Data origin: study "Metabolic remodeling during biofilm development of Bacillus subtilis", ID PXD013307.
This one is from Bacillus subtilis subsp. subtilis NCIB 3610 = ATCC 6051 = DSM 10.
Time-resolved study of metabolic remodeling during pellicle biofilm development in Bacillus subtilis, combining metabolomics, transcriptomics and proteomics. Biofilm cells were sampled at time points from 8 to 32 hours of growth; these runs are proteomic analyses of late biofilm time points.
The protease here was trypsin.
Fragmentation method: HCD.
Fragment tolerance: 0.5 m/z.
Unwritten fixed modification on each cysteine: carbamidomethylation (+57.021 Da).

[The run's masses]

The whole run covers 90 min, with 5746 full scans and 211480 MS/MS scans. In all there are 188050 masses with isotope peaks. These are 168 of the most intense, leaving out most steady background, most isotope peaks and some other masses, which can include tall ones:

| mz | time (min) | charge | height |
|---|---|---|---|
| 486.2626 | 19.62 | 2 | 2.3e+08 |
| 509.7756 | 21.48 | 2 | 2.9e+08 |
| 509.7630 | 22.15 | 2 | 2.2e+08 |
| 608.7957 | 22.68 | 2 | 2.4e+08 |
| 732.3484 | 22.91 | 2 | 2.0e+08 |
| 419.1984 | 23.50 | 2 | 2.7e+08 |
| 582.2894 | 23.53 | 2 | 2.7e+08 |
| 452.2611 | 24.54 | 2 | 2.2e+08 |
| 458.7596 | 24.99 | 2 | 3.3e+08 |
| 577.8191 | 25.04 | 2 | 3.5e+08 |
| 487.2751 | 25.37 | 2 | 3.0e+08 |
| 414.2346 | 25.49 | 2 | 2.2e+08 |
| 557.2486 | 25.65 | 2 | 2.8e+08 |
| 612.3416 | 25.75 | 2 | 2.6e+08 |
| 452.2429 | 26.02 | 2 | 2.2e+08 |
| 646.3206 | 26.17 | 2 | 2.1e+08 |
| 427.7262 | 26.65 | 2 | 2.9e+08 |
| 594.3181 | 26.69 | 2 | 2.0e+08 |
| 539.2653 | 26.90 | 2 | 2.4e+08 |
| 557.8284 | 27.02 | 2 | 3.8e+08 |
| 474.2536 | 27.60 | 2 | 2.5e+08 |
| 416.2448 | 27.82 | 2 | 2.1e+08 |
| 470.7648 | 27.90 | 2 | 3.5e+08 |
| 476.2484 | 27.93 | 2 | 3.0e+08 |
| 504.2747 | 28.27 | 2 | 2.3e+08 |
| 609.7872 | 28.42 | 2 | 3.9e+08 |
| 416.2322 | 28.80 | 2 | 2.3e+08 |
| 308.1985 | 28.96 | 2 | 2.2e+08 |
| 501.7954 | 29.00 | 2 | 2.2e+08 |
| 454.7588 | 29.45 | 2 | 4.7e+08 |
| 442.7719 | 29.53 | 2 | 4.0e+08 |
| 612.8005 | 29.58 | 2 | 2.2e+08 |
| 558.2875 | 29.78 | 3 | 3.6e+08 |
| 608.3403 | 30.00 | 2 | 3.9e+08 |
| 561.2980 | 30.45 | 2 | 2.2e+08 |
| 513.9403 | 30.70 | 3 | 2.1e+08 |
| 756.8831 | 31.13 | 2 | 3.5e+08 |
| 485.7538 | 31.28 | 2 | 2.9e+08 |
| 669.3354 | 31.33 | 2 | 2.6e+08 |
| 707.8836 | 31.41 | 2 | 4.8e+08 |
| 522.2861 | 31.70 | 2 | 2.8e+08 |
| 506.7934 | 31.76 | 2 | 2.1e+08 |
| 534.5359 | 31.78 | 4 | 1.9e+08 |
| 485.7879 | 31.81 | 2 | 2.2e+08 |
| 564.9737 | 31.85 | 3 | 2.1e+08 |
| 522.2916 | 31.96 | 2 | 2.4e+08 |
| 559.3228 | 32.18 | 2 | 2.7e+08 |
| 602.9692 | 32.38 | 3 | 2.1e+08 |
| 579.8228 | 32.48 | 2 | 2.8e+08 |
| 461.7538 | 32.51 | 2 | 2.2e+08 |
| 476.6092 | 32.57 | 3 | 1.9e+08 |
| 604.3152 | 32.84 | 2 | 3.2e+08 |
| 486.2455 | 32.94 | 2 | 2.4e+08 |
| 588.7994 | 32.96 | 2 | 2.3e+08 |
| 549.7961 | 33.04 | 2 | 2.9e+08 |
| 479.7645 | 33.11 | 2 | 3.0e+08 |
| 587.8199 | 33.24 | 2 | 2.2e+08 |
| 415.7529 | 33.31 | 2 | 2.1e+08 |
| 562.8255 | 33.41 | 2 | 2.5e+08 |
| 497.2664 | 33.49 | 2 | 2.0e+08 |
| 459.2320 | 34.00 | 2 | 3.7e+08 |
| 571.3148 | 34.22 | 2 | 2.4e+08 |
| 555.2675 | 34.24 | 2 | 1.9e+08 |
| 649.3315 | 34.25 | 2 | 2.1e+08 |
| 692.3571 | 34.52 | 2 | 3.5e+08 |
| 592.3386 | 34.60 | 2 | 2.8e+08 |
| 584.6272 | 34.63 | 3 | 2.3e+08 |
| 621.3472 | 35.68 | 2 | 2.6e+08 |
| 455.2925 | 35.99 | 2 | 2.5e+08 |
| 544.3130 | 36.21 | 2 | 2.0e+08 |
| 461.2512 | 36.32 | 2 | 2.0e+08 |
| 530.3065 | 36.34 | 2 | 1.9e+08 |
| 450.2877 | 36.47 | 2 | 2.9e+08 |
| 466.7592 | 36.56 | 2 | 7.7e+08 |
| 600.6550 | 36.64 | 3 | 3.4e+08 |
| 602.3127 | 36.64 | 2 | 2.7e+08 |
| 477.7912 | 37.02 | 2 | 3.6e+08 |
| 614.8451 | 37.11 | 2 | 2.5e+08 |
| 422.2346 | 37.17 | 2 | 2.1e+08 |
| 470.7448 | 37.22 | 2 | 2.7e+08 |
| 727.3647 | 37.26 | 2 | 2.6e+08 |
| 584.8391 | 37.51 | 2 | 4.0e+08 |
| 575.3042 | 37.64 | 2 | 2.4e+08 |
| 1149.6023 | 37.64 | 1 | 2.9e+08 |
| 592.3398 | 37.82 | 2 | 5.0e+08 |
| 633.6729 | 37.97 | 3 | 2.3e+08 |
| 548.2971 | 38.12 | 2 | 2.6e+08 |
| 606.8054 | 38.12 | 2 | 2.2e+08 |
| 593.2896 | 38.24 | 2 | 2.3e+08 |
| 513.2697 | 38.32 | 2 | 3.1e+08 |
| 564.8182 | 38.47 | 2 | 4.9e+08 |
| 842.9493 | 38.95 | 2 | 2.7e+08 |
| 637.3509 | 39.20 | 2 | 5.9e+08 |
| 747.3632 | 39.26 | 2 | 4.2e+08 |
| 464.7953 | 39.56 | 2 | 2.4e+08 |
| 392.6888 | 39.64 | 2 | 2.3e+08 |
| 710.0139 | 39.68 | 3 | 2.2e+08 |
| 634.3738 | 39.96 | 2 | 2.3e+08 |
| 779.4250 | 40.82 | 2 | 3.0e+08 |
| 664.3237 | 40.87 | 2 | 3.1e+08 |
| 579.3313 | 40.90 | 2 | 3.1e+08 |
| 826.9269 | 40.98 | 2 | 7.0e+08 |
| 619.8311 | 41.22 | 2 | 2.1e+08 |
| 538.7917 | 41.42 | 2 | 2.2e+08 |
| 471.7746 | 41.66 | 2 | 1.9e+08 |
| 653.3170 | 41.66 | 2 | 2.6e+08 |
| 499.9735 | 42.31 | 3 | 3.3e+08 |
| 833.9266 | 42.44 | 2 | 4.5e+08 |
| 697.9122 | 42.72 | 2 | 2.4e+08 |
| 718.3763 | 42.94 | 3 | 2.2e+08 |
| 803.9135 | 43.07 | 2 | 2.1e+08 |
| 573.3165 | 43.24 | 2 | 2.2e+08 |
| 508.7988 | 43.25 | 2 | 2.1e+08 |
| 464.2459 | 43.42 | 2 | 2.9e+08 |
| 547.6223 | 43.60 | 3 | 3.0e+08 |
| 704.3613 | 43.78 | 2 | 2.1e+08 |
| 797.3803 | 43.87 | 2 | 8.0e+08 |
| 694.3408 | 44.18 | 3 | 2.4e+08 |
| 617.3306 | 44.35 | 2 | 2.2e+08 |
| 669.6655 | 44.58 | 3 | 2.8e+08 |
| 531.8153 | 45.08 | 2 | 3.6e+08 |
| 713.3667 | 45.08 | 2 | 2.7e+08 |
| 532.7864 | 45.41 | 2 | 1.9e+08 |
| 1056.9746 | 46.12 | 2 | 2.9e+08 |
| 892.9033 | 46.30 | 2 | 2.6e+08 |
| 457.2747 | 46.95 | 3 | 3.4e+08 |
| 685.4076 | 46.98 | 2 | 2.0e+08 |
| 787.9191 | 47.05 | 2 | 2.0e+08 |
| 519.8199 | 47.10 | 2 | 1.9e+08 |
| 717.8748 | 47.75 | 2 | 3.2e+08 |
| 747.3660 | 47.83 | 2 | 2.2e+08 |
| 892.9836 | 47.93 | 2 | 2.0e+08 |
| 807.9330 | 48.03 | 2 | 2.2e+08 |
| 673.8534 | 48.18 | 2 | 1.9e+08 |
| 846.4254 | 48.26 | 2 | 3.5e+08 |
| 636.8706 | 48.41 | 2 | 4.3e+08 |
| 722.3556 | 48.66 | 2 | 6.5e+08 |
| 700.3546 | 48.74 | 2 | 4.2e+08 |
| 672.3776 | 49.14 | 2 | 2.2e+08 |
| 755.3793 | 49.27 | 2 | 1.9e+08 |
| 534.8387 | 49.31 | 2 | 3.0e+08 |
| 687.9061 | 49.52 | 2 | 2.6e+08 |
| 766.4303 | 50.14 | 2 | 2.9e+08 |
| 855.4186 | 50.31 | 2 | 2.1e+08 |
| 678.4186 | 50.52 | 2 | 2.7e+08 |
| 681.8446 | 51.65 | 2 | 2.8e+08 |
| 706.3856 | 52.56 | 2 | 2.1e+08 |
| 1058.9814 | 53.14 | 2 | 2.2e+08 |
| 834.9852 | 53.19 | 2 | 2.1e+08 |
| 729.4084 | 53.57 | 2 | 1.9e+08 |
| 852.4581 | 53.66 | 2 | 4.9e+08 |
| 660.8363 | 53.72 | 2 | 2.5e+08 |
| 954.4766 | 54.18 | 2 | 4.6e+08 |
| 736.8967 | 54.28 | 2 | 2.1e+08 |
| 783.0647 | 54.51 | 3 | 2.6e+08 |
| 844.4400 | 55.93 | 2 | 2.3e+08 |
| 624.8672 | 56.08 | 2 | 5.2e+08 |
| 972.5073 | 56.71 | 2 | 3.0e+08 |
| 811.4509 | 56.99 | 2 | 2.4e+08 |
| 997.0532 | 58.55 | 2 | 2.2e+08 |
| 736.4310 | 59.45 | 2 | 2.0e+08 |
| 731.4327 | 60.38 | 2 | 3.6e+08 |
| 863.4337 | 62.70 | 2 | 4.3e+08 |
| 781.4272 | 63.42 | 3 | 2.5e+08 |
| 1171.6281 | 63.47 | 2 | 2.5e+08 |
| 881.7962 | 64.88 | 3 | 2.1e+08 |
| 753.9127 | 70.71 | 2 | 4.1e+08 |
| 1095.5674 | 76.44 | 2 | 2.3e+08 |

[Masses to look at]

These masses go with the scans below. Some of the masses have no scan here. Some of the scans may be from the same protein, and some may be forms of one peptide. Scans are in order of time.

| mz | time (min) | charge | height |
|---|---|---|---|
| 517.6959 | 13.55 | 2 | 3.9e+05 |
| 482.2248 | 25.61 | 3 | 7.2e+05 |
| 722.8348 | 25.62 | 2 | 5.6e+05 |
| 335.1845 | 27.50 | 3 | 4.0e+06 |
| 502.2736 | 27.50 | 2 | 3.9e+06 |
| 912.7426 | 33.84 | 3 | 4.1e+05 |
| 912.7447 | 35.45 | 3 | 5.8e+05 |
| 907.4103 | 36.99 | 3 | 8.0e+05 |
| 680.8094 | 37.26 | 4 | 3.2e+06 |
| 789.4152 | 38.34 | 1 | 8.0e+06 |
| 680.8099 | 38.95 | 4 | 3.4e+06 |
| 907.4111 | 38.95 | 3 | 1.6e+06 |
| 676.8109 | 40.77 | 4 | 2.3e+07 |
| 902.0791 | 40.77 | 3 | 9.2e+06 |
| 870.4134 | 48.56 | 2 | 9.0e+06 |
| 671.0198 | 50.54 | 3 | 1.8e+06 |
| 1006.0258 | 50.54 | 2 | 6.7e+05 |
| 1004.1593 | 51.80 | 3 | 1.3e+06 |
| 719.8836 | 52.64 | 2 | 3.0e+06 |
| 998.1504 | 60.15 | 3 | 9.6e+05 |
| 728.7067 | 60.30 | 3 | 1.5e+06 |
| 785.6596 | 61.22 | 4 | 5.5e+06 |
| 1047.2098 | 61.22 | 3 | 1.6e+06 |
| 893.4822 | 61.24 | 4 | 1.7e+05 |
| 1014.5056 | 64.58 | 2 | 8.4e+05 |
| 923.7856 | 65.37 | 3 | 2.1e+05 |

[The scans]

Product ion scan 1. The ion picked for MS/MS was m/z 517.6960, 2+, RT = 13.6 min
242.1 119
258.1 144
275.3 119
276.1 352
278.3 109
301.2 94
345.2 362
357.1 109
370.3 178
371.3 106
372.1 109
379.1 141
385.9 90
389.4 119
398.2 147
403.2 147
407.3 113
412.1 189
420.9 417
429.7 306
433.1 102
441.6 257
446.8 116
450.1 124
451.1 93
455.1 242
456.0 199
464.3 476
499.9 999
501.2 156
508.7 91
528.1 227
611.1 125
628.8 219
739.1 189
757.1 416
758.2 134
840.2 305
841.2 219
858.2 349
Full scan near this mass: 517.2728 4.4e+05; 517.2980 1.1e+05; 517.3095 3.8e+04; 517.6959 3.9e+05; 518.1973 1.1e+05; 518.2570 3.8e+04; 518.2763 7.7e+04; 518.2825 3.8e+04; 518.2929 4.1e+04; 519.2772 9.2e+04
Interpreted peaks:
mz,ion
278.3,y3+ +TSA
276.1,b2+ +DC
528.1,b4+ +DH
757.1,b6+ +TQ
858.2,b7+ +T
429.7,b7++
258.1,b2-H2O+
611.1,b5-H2O+
739.1,b6-H2O+
840.2,b7-H2O+
508.7,p-H2O++
758.2,b6+ isotope
Likeliest peptide: DCDHTQTSA
Est. probability: 0.65
Not ruled out: anything else, probability 0.35
Source protein: Uncharacterized protein YukJ (yukJ, C0SPB1), if the peptide is right

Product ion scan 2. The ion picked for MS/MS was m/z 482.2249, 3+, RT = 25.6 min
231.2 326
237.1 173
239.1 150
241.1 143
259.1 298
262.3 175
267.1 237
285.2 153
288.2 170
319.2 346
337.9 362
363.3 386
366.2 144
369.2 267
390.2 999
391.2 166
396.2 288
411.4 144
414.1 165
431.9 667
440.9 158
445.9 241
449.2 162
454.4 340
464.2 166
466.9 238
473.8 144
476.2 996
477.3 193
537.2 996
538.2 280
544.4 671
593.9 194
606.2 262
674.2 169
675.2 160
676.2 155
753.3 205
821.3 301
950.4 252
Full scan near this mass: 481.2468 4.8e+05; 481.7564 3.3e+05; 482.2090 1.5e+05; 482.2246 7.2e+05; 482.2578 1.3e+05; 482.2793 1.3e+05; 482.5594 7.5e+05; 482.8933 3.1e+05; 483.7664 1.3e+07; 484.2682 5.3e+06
Interpreted peaks:
mz,ion
262.3,y2+ +SR
319.2,y3+ +G
390.2,y4+ +A
537.2,y5+ +F
674.2,y6+ +H
337.9,y6++
821.3,y7+ +F
411.4,y7++
950.4,y8+ +E
544.4,y9++ +H
363.3,y9+++
593.9,y10++ +V
396.2,y10+++
259.1,b2+ +EE
454.4,b7++
241.1,b2-H2O+
606.2,b5-H2O+
445.9,b7-H2O++
231.2,a2+
391.2,y4+ isotope
538.2,y5+ isotope
Likeliest peptide: EEVHEFHFAGSR
Est. probability: 0.99
Not ruled out: none
Source protein: Putative competence-damage inducible protein (cinA, P46323)

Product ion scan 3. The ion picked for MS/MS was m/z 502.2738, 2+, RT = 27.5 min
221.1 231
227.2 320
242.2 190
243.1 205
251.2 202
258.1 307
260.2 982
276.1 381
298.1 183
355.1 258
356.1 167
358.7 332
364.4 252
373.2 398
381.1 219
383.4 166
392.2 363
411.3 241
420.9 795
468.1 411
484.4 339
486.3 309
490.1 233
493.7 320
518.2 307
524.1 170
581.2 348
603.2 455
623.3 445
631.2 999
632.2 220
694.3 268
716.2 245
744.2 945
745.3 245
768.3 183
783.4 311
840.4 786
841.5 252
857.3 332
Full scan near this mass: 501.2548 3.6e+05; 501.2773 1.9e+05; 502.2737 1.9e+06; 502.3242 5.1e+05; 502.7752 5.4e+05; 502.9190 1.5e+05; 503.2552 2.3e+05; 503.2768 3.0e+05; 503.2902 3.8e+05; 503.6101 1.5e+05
Interpreted peaks:
mz,ion
260.2,y2+ +LK
373.2,y3+ +I
486.3,y4+ +L
623.3,y5+ +H
783.4,y6+ +C
392.2,y6++
840.4,y7+ +G
420.9,y7++
221.1,b2+ +YG
381.1,b3+ +C
518.2,b4+ +H
631.2,b5+ +L
744.2,b6+ +I
857.3,b7+ +L
242.2,y2-H2O+
243.1,y2-NH3+
355.1,y3-H2O+
490.1,a4+
632.2,b5+ isotope
745.3,b6+ isotope
841.5,y7+ isotope
Likeliest peptide: YGCHLILK
Est. probability: 0.99
Not ruled out: none
Source protein: Putative competence-damage inducible protein (cinA, P46323)

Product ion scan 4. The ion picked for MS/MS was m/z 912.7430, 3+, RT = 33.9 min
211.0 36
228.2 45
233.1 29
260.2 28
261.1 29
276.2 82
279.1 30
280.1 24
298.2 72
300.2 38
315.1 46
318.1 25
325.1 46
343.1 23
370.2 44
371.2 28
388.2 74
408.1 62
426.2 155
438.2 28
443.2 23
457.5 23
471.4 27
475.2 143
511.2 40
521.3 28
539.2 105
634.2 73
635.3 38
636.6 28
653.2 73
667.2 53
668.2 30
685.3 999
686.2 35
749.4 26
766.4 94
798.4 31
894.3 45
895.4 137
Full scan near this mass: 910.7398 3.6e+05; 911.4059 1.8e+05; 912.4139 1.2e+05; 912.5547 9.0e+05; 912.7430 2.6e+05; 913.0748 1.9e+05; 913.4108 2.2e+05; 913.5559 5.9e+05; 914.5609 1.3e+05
Interpreted peaks:
mz,ion
276.2,y2+ +TR
261.1,b2+ +IF
318.1,b3+ +G
300.2,b3-H2O+
Likeliest peptide: IFGFTPTNGM[Oxidation]HNIHM[Oxidation]NQGNAMDTR
Est. probability: 0.25
Not ruled out: IFGFTPTNGMHNIHM[Oxidation]NQGNAM[Oxidation]DTR, probability 0.20; IFGFTPTNGM[Oxidation]HNIHMNQGNAM[Oxidation]DTR, probability 0.15; anything else, probability 0.40
Source protein: Uncharacterized protein YukJ (yukJ, C0SPB1), if the peptide is right

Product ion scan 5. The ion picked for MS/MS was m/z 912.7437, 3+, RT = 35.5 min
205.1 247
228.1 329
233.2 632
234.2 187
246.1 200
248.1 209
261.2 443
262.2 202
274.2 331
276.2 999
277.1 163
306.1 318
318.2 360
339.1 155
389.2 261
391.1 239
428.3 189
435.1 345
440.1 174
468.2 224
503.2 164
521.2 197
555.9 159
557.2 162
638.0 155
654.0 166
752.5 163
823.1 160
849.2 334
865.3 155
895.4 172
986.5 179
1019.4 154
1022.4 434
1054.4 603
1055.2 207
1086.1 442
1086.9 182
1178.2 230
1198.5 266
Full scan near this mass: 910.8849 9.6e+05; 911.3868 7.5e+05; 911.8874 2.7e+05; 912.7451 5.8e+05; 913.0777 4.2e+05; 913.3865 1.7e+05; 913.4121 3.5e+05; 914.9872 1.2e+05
Interpreted peaks:
mz,ion
276.2,y2+ +TR
391.1,y3+ +D
1022.4,y9+
654.0,y11++ +HM[Oxidation]
1086.1,y19++
261.2,b2+ +IF
318.2,b3+ +G
521.2,y4-NH3+
233.2,a2+
Likeliest peptide: IFGFTPTNGMHNIHM[Oxidation]NQGNAM[Oxidation]DTR
Est. probability: 0.80
Not ruled out: IFGFTPTNGM[Oxidation]HNIHMNQGNAM[Oxidation]DTR, probability 0.10
Source protein: Uncharacterized protein YukJ (yukJ, C0SPB1)

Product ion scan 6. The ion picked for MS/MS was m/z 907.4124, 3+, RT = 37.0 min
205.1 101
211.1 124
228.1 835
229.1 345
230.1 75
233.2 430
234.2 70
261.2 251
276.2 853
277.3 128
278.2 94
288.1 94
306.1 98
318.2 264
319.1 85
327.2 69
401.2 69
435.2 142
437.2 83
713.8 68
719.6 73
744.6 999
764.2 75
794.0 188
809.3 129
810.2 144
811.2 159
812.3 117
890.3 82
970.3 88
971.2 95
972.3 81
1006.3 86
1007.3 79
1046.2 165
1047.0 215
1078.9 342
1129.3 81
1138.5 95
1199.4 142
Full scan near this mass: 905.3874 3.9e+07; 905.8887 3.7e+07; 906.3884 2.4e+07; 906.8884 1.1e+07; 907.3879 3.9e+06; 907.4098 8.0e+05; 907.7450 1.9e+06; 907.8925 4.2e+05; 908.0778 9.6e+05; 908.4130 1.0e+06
Interpreted peaks:
mz,ion
276.2,y2+ +TR
1006.3,y9+
261.2,b2+ +IF
318.2,b3+ +G
233.2,a2+
437.2,a4+
Likeliest peptide: IFGFTPTNGMHNIHM[Oxidation]NQGNAMDTR
Est. probability: 0.70
Not ruled out: IFGFTPTNGM[Oxidation]HNIHMNQGNAMDTR, probability 0.20
Source protein: Uncharacterized protein YukJ (yukJ, C0SPB1)

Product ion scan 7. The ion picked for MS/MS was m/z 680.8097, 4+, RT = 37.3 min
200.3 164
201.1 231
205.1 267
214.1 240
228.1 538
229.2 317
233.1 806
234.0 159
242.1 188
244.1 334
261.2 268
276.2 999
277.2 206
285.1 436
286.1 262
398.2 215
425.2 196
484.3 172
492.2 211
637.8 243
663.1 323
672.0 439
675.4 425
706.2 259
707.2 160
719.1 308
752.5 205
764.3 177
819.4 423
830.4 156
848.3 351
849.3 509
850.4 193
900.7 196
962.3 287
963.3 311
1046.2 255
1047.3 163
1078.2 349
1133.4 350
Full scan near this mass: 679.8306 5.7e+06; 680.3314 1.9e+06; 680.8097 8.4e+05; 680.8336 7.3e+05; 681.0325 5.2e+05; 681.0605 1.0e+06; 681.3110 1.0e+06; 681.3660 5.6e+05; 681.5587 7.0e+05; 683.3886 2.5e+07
Interpreted peaks:
mz,ion
276.2,y2+ +TR
637.8,y11++
1078.2,y19++
719.1,y19+++
261.2,b2+ +IF
672.0,b18+++
233.1,a2+
764.3,y7+ or b7+
Likeliest peptide: IFGFTPTNGM[Oxidation]HNIHMNQGNAMDTR
Est. probability: 0.75
Not ruled out: IFGFTPTNGMHNIHM[Oxidation]NQGNAMDTR, probability 0.15
Source protein: Uncharacterized protein YukJ (yukJ, C0SPB1)

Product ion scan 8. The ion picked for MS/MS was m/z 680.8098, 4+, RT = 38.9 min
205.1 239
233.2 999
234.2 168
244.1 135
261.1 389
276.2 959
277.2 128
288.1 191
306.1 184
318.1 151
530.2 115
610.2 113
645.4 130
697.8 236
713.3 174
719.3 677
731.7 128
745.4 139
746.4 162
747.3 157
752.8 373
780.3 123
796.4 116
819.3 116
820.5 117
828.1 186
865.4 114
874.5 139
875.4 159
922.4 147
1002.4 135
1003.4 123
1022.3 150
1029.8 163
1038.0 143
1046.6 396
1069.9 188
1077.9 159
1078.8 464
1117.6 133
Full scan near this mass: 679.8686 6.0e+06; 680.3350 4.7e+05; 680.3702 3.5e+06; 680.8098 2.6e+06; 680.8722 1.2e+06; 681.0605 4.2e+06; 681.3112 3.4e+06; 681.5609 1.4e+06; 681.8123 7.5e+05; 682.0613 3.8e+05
Interpreted peaks:
mz,ion
276.2,y2+ +TR
780.3,y7+
1022.3,y9+ +NQ
828.1,y14++
922.4,y16++ +GM
1029.8,y18++ +TN
1077.9,y19++ +P
719.3,y19+++
752.8,y20+++ +T
261.1,b2+ +IF
318.1,b3+ +G
746.4,b7-H2O+
233.2,a2+
Likeliest peptide: IFGFTPTNGMHNIHMNQGNAM[Oxidation]DTR
Est. probability: 0.55
Not ruled out: IFGFTPTNGM[Oxidation]HNIHMNQGNAMDTR, probability 0.15; IFGFTPTNGMHNIHM[Oxidation]NQGNAMDTR, probability 0.15
Source protein: Uncharacterized protein YukJ (yukJ, C0SPB1)

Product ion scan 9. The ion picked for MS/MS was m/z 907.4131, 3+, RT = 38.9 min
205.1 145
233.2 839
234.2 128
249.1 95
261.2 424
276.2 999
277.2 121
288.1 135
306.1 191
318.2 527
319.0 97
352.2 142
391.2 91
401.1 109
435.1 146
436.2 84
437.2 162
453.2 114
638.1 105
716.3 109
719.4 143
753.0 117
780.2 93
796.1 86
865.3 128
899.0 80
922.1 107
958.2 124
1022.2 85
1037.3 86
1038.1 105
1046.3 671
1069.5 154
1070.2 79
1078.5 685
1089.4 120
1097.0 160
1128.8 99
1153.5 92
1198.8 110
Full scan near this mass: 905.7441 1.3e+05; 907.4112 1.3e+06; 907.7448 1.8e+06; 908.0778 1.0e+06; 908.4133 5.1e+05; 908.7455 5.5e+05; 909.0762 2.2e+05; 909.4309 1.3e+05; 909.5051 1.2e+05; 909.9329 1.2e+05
Interpreted peaks:
mz,ion
276.2,y2+ +TR
391.2,y3+ +D
780.2,y7+
1022.2,y9+ +NQ
1153.5,y10+ +M
922.1,y16++
1078.5,y19++ +PTN
719.4,y19+++
1128.8,y20++ +T
753.0,y20+++
261.2,b2+ +IF
318.2,b3+ +G
716.3,b13++
233.2,a2+
437.2,a4+
Likeliest peptide: IFGFTPTNGMHNIHMNQGNAM[Oxidation]DTR
Est. probability: 0.70
Not ruled out: IFGFTPTNGMHNIHM[Oxidation]NQGNAMDTR, probability 0.15
Source protein: Uncharacterized protein YukJ (yukJ, C0SPB1)

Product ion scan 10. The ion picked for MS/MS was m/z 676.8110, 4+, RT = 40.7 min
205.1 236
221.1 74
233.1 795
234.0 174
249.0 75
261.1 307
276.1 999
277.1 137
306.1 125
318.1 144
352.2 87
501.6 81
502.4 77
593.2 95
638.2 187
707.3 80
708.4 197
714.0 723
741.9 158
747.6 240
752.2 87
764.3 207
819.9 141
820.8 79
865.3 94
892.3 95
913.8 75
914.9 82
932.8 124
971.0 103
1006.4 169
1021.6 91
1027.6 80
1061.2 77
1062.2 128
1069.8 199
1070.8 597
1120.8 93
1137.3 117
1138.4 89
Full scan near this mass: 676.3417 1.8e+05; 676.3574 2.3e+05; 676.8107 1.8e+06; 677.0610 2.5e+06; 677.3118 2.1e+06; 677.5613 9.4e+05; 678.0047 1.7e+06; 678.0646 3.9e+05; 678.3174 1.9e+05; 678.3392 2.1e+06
Interpreted peaks:
mz,ion
276.1,y2+ +TR
593.2,y5+ +AMD
707.3,y6+ +N
892.3,y8+ +QG
1006.4,y9+ +N
1137.3,y10+ +M
638.2,y11++ +H
819.9,y14++ +HNI
913.8,y16++ +GM
1021.6,y18++ +TN
1069.8,y19++ +P
714.0,y19+++
1120.8,y20++ +T
747.6,y20+++
261.1,b2+ +IF
318.1,b3+ +G
233.1,a2+
764.3,y7+ or b7+
971.0,y17++ or b17++
1138.4,y10+ isotope
Likeliest peptide: IFGFTPTNGMHNIHMNQGNAMDTR
Est. probability: 0.99
Not ruled out: none
Source protein: Uncharacterized protein YukJ (yukJ, C0SPB1)

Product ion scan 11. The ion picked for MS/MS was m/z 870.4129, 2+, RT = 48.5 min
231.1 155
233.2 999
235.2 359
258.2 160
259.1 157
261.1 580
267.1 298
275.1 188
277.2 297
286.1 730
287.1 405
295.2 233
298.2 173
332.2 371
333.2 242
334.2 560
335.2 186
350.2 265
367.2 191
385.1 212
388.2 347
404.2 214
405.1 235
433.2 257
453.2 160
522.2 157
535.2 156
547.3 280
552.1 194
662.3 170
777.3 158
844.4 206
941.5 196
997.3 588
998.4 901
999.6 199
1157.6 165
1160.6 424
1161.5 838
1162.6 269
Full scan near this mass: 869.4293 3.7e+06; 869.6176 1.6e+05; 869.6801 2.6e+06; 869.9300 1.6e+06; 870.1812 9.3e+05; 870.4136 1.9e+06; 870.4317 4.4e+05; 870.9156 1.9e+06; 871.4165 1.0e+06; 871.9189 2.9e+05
Interpreted peaks:
mz,ion
547.3,y5+
662.3,y6+ +D
777.3,y7+ +D
997.3,y9+ +GY
1160.6,y10+ +Y
286.1,b3+ +VGE
433.2,b4+ +F
258.2,a3+
405.1,a4+
Likeliest peptide: VGEFFYGYDDTSLVK
Est. probability: 0.99
Not ruled out: none
Source protein: Putative competence-damage inducible protein (cinA, P46323)

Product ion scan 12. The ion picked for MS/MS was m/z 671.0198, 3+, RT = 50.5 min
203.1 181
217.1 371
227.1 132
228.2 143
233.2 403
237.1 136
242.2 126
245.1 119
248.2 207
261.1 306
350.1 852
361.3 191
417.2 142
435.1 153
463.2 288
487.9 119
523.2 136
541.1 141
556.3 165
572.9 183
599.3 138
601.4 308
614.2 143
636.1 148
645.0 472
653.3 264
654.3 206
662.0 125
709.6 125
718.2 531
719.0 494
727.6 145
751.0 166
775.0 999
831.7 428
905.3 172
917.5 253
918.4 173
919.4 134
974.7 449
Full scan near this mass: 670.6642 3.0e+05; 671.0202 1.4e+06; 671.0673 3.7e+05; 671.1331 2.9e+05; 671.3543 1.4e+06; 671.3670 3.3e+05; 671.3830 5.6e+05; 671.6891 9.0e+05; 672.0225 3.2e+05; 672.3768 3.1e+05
Interpreted peaks:
mz,ion
248.2,y2+ +TK
361.3,y3+ +L
917.5,y8+
487.9,y9++ +G
572.9,y11++ +GL
601.4,y12++ +G
645.0,y13++ +S
718.2,y14++ +F
775.0,y15++ +I
831.7,y16++ +I
905.3,y17++ +F
203.1,b2+ +SD
350.1,b3+ +F
463.2,b4+ +I
709.6,y14-H2O++
918.4,y8+ isotope
Likeliest peptide: SDFIIFSGGLGPTKDDLTK
Est. probability: 0.99
Not ruled out: none
Source protein: Putative competence-damage inducible protein (cinA, P46323)

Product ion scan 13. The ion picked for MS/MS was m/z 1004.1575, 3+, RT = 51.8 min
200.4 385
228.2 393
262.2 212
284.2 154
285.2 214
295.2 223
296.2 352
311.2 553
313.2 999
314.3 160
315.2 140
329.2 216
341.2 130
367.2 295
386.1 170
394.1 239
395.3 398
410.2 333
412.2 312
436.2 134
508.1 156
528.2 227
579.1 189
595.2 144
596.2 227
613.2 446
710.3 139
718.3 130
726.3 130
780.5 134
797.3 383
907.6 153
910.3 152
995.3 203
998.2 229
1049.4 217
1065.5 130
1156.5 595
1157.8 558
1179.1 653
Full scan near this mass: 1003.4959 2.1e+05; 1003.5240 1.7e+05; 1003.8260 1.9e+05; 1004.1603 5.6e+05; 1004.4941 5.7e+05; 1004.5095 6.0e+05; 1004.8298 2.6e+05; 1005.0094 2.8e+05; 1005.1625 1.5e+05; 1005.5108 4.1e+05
Interpreted peaks:
mz,ion
262.2,y2+ +SR
528.2,y4+ +HE
329.2,y5++ +E
436.2,y7++ +LT
1156.5,y10+ +PGM
1049.4,y19++
1179.1,y22++ +GSD
313.2,b3+ +QAL
412.2,b4+ +V
295.2,b3-H2O+
296.2,b3-NH3+
285.2,a3+
998.2,p-H2O+++
Likeliest peptide: QALVIEGSDVLAN[Deamidated]HFGMAPGMLTEHESR
Est. probability: 0.65
Not ruled out: QALVIEGSDVLANHFGMAPGMLTEHESR at M+1, probability 0.10; anything else, probability 0.25
Source protein: Putative competence-damage inducible protein (cinA, P46323), if the peptide is right

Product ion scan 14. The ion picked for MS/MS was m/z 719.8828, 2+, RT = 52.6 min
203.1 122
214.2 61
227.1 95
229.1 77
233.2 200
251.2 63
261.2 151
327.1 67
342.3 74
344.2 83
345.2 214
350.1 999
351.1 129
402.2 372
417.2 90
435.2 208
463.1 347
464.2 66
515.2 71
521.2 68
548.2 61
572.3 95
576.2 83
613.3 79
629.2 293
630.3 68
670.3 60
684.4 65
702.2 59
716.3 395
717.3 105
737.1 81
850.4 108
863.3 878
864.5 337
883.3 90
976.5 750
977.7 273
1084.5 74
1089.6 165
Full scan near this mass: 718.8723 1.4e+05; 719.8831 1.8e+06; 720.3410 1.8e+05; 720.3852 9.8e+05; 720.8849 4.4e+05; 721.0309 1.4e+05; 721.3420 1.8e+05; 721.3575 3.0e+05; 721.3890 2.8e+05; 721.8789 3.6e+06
Relative to scan 12, the neutral mass is about 572.29 Da lighter. The peaks in common include that scan's b2+, b3+ and b4+. Moved by the same mass: scan 12's y8+ to 345.2 (y3+ here).
Interpreted peaks:
mz,ion
345.2,y3+ +PTK
402.2,y4+ +G
515.2,y5+ +L
572.3,y6+ +G
629.2,y7+ +G
716.3,y8+ +S
863.3,y9+ +F
976.5,y10+ +I
1089.6,y11+ +I
203.1,b2+ +SD
350.1,b3+ +F
463.1,b4+ +I
576.2,b5+ +I
327.1,y3-H2O+
850.4,b8-NH3+
435.2,a4+
548.2,a5+
351.1,b3+ isotope
464.2,b4+ isotope
630.3,y7+ isotope
717.3,y8+ isotope
864.5,y9+ isotope
977.7,y10+ isotope
Likeliest peptide: SDFIIFSGGLGPTK
Est. probability: 0.99
Not ruled out: none
Source protein: Putative competence-damage inducible protein (cinA, P46323)

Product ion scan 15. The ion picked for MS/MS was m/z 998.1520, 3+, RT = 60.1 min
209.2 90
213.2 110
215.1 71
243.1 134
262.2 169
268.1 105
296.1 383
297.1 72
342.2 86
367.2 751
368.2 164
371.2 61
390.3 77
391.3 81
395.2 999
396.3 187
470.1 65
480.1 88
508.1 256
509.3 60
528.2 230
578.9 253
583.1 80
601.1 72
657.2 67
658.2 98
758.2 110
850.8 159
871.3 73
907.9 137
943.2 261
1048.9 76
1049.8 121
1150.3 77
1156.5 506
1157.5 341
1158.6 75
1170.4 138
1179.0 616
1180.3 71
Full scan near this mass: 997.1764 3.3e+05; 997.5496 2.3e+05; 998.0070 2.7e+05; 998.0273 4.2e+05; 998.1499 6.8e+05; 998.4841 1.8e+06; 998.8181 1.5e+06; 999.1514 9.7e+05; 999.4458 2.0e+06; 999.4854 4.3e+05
Interpreted peaks:
mz,ion
262.2,y2+ +SR
391.3,y3+ +E
528.2,y4+ +H
657.2,y5+ +E
758.2,y6+ +T
871.3,y7+ +L
1156.5,y10+ +PGM
578.9,y10++
850.8,y15++
943.2,y17++ +AN
1048.9,y19++ +VL
1150.3,y21++ +SD
1179.0,y22++ +G
296.1,b3+ +[Gln->pyro-Glu]-QAL
395.2,b4+ +V
268.1,a3+
396.3,b4+ isotope
1157.5,y10+ isotope
Likeliest peptide: [Gln->pyro-Glu]-QALVIEGSDVLANHFGMAPGMLTEHESR
Est. probability: 0.99
Not ruled out: none
Source protein: Putative competence-damage inducible protein (cinA, P46323)

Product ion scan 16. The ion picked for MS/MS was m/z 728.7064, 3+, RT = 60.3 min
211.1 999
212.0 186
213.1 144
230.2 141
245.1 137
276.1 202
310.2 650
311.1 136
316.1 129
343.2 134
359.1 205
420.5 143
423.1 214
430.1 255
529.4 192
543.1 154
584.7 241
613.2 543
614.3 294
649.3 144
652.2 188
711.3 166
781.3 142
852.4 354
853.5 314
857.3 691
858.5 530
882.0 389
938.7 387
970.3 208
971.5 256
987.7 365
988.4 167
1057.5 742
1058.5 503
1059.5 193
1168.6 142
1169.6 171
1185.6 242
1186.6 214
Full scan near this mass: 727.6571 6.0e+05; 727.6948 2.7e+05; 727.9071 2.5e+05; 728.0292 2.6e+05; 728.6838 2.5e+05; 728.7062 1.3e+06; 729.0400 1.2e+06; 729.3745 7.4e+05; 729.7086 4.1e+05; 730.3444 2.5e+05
Interpreted peaks:
mz,ion
613.2,y4+
857.3,y6+ +ED
970.3,y7+ +I
1057.5,y8+ +S
529.4,y8++
1185.6,y9+ +Q
987.7,y16++
211.1,b2+ +PL
310.2,b3+ +V
423.1,b4+ +L
652.2,b6+ +ND
781.3,b7+ +E
852.4,b8+ +A
711.3,y5-NH3+
1058.5,y8+ isotope
1186.6,y9+ isotope
Likeliest peptide: PLVLNDEAFQSIEDYFKR
Est. probability: 0.99
Not ruled out: none
Source protein: Putative competence-damage inducible protein (cinA, P46323)

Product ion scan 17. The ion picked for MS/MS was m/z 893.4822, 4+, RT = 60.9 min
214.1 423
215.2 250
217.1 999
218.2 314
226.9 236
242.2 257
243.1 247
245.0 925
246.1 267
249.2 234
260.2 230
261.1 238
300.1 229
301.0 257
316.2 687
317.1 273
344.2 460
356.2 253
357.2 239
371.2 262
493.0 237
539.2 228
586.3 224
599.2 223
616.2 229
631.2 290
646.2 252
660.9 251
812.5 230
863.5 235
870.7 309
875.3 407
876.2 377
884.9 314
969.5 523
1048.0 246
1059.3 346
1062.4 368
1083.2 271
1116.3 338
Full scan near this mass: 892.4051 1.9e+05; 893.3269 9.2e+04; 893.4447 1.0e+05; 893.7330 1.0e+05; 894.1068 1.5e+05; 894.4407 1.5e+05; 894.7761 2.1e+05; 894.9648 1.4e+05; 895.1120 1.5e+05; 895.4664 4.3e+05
Interpreted peaks: nothing assigned
Likeliest peptide: none found

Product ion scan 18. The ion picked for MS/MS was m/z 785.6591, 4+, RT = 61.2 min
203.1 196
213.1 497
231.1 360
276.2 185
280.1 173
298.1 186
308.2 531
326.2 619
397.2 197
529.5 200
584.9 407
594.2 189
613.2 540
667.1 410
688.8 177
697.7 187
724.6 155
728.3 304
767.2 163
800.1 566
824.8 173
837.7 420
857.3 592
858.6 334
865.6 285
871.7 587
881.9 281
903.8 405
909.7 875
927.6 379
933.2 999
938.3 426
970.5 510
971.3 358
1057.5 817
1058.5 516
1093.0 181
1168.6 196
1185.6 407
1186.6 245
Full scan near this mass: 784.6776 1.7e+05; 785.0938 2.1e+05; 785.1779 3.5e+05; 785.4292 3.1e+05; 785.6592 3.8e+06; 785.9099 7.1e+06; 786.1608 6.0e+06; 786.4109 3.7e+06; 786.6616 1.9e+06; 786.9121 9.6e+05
Relative to scan 16, this peptide measures about 955.51 Da heavier. Shared peaks include scan 16's y4+, y6+, y7+, y8+ and y9+.
Interpreted peaks:
mz,ion
613.2,y4+
728.3,y5+ +D
857.3,y6+ +E
970.5,y7+ +I
1057.5,y8+ +S
1185.6,y9+ +Q
767.2,y12++ +EAF
824.8,y13++ +D
881.9,y14++ +N
938.3,y15++ +L
1093.0,y18++ +PLV
837.7,y21+++ +LGR
933.2,y24+++ +ANT
231.1,b2+ +ET
1168.6,y9-NH3+
397.2,b4-H2O+
203.1,a2+
800.1,y20+++ or b8+
971.3,y7+ isotope
1058.5,y8+ isotope
1186.6,y9+ isotope
Likeliest peptide: ETIANTLGRPLVLNDEAFQSIEDYFKR
Est. probability: 0.99
Not ruled out: none
Source protein: Putative competence-damage inducible protein (cinA, P46323)

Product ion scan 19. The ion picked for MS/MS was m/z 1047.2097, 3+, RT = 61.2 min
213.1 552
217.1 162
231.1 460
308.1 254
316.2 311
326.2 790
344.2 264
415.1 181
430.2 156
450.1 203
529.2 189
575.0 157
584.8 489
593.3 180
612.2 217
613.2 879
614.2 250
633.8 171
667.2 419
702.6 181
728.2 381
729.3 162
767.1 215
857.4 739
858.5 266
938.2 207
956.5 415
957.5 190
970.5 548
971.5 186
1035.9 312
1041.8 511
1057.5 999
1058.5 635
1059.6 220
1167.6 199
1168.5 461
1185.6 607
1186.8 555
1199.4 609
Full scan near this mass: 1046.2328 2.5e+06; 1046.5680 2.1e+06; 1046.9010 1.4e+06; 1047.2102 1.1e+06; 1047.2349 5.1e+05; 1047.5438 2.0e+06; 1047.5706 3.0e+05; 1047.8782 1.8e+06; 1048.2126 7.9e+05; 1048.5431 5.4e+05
The same neutral mass as scan 18, in a different charge state and at about the same time. Recurring here: scan 18's y4+, y5+, y6+, y7+, y8+, y9+, y12++ and y15++.
Interpreted peaks:
mz,ion
450.1,y3+ +FKR
613.2,y4+ +Y
728.2,y5+ +D
857.4,y6+ +E
970.5,y7+ +I
1057.5,y8+ +S
1185.6,y9+ +Q
593.3,y9++
702.6,y11++ +AF
767.1,y12++ +E
938.2,y15++ +LND
1199.4,y20++
231.1,b2+ +ET
344.2,b3+ +I
415.1,b4+ +A
529.2,b5+ +N
956.5,b9+
633.8,b12++ +PLV
1167.6,y9-H2O+
1168.5,y9-NH3+
612.2,b6-H2O+
316.2,a3+
614.2,y4+ isotope
729.3,y5+ isotope
858.5,y6+ isotope
957.5,b9+ isotope
971.5,y7+ isotope
1058.5,y8+ isotope
Likeliest peptide: ETIANTLGRPLVLNDEAFQSIEDYFKR
Est. probability: 0.99
Not ruled out: none
Source protein: Putative competence-damage inducible protein (cinA, P46323)

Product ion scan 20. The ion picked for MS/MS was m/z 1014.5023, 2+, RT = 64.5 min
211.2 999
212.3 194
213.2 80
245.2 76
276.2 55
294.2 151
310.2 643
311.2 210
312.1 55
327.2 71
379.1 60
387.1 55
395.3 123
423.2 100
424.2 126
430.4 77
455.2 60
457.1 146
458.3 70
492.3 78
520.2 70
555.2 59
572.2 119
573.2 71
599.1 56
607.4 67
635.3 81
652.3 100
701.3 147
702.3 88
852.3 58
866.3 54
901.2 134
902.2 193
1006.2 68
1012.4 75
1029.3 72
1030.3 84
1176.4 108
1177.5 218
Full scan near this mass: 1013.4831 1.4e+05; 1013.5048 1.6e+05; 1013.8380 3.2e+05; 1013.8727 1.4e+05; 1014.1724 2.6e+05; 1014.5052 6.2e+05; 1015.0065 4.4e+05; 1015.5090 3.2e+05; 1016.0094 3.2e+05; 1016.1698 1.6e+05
Against scan 16, this peptide measures about 156.11 Da lighter. Shared peaks include scan 16's b2+, b3+, b4+, b6+ and b8+. Shifted by that mass: that scan's y4+ to 457.1 (y3+ here), y6+ to 701.3 (y5+ here), y8+ to 901.2 (y7+ here), y9+ to 1029.3 (y8+ here).
Interpreted peaks:
mz,ion
294.2,y2+ +FK
457.1,y3+ +Y
572.2,y4+ +D
701.3,y5+ +E
901.2,y7+ +SI
1029.3,y8+ +Q
1176.4,y9+ +F
211.2,b2+ +PL
310.2,b3+ +V
423.2,b4+ +L
652.3,b6+ +ND
852.3,b8+ +EA
276.2,y2-H2O+
555.2,y4-NH3+
1012.4,y8-NH3+
520.2,b5-NH3+
635.3,b6-NH3+
395.3,a4+
702.3,y5+ isotope
Likeliest peptide: PLVLNDEAFQSIEDYFK
Est. probability: 0.99
Not ruled out: none
Source protein: Putative competence-damage inducible protein (cinA, P46323)

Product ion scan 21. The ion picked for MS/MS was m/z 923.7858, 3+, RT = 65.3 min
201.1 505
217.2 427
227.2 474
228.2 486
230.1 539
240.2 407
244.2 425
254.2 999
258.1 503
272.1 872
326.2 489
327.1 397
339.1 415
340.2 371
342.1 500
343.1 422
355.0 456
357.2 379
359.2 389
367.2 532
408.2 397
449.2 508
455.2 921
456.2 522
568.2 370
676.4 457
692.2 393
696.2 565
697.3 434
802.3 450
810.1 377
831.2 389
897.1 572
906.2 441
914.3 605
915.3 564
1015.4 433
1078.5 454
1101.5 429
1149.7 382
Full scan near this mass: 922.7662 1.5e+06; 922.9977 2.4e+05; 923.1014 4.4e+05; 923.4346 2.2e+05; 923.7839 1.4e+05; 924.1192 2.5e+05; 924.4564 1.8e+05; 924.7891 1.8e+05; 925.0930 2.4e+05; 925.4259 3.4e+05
Interpreted peaks:
mz,ion
449.2,y5+
802.3,y8+ +TDH
1101.5,y10+ +WL
897.1,y17++
676.4,y19+++ +SF
1149.7,y22++ +AAE
272.1,b3+ +GIT
367.2,b4-H2O+
244.2,a3+
1078.5,b11+ or y20++
Likeliest peptide: GITISAAESFTGGLFSEWLTDHSGASK
Est. probability: 0.90
Not ruled out: none
Source protein: Putative competence-damage inducible protein (cinA, P46323)

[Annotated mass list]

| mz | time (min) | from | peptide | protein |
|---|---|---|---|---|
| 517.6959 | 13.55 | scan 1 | DCDHTQTSA (uncertain) | yukJ, if the peptide is right |
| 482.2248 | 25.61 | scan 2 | EEVHEFHFAGSR | cinA |
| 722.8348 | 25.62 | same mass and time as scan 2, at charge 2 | EEVHEFHFAGSR | cinA |
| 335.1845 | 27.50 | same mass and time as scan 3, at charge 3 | YGCHLILK | cinA |
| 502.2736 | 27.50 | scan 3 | YGCHLILK | cinA |
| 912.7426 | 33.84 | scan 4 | IFGFTPTNGM[Oxidation]HNIHM[Oxidation]NQGNAMDTR (only a guess) | yukJ, if the peptide is right |
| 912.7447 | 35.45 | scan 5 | IFGFTPTNGMHNIHM[Oxidation]NQGNAM[Oxidation]DTR (site uncertain) | yukJ |
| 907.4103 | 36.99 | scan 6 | IFGFTPTNGMHNIHM[Oxidation]NQGNAMDTR (site uncertain) | yukJ |
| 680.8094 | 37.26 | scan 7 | IFGFTPTNGM[Oxidation]HNIHMNQGNAMDTR (site uncertain) | yukJ |
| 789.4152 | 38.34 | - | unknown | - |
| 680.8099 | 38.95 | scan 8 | IFGFTPTNGMHNIHMNQGNAM[Oxidation]DTR (site uncertain) | yukJ |
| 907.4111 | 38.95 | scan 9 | IFGFTPTNGMHNIHMNQGNAM[Oxidation]DTR (site uncertain) | yukJ |
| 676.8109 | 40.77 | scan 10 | IFGFTPTNGMHNIHMNQGNAMDTR | yukJ |
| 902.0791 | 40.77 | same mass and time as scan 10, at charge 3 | IFGFTPTNGMHNIHMNQGNAMDTR | yukJ |
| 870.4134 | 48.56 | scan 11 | VGEFFYGYDDTSLVK | cinA |
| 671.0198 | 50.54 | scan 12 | SDFIIFSGGLGPTKDDLTK | cinA |
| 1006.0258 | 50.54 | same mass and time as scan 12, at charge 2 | SDFIIFSGGLGPTKDDLTK | cinA |
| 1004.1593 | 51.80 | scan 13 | QALVIEGSDVLAN[Deamidated]HFGMAPGMLTEHESR (uncertain) | cinA, if the peptide is right |
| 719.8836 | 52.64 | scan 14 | SDFIIFSGGLGPTK | cinA |
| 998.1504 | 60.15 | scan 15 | [Gln->pyro-Glu]-QALVIEGSDVLANHFGMAPGMLTEHESR | cinA |
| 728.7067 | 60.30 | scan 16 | PLVLNDEAFQSIEDYFKR | cinA |
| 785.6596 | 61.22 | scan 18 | ETIANTLGRPLVLNDEAFQSIEDYFKR | cinA |
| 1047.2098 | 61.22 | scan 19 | ETIANTLGRPLVLNDEAFQSIEDYFKR | cinA |
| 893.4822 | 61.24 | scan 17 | unknown | - |
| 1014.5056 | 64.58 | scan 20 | PLVLNDEAFQSIEDYFK | cinA |
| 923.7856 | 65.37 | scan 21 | GITISAAESFTGGLFSEWLTDHSGASK | cinA |

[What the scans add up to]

- Scans 2, 3, 11, 12, 14, 15, 16, 18, 19, 20 and 21: 10 peptides of Putative competence-damage inducible protein (cinA, P46323). These scans cover residues 64-109, 121-148, 251-265, 275-301, 383-394 and 404-411 of its 416 residues. Scan 13 may belong here too.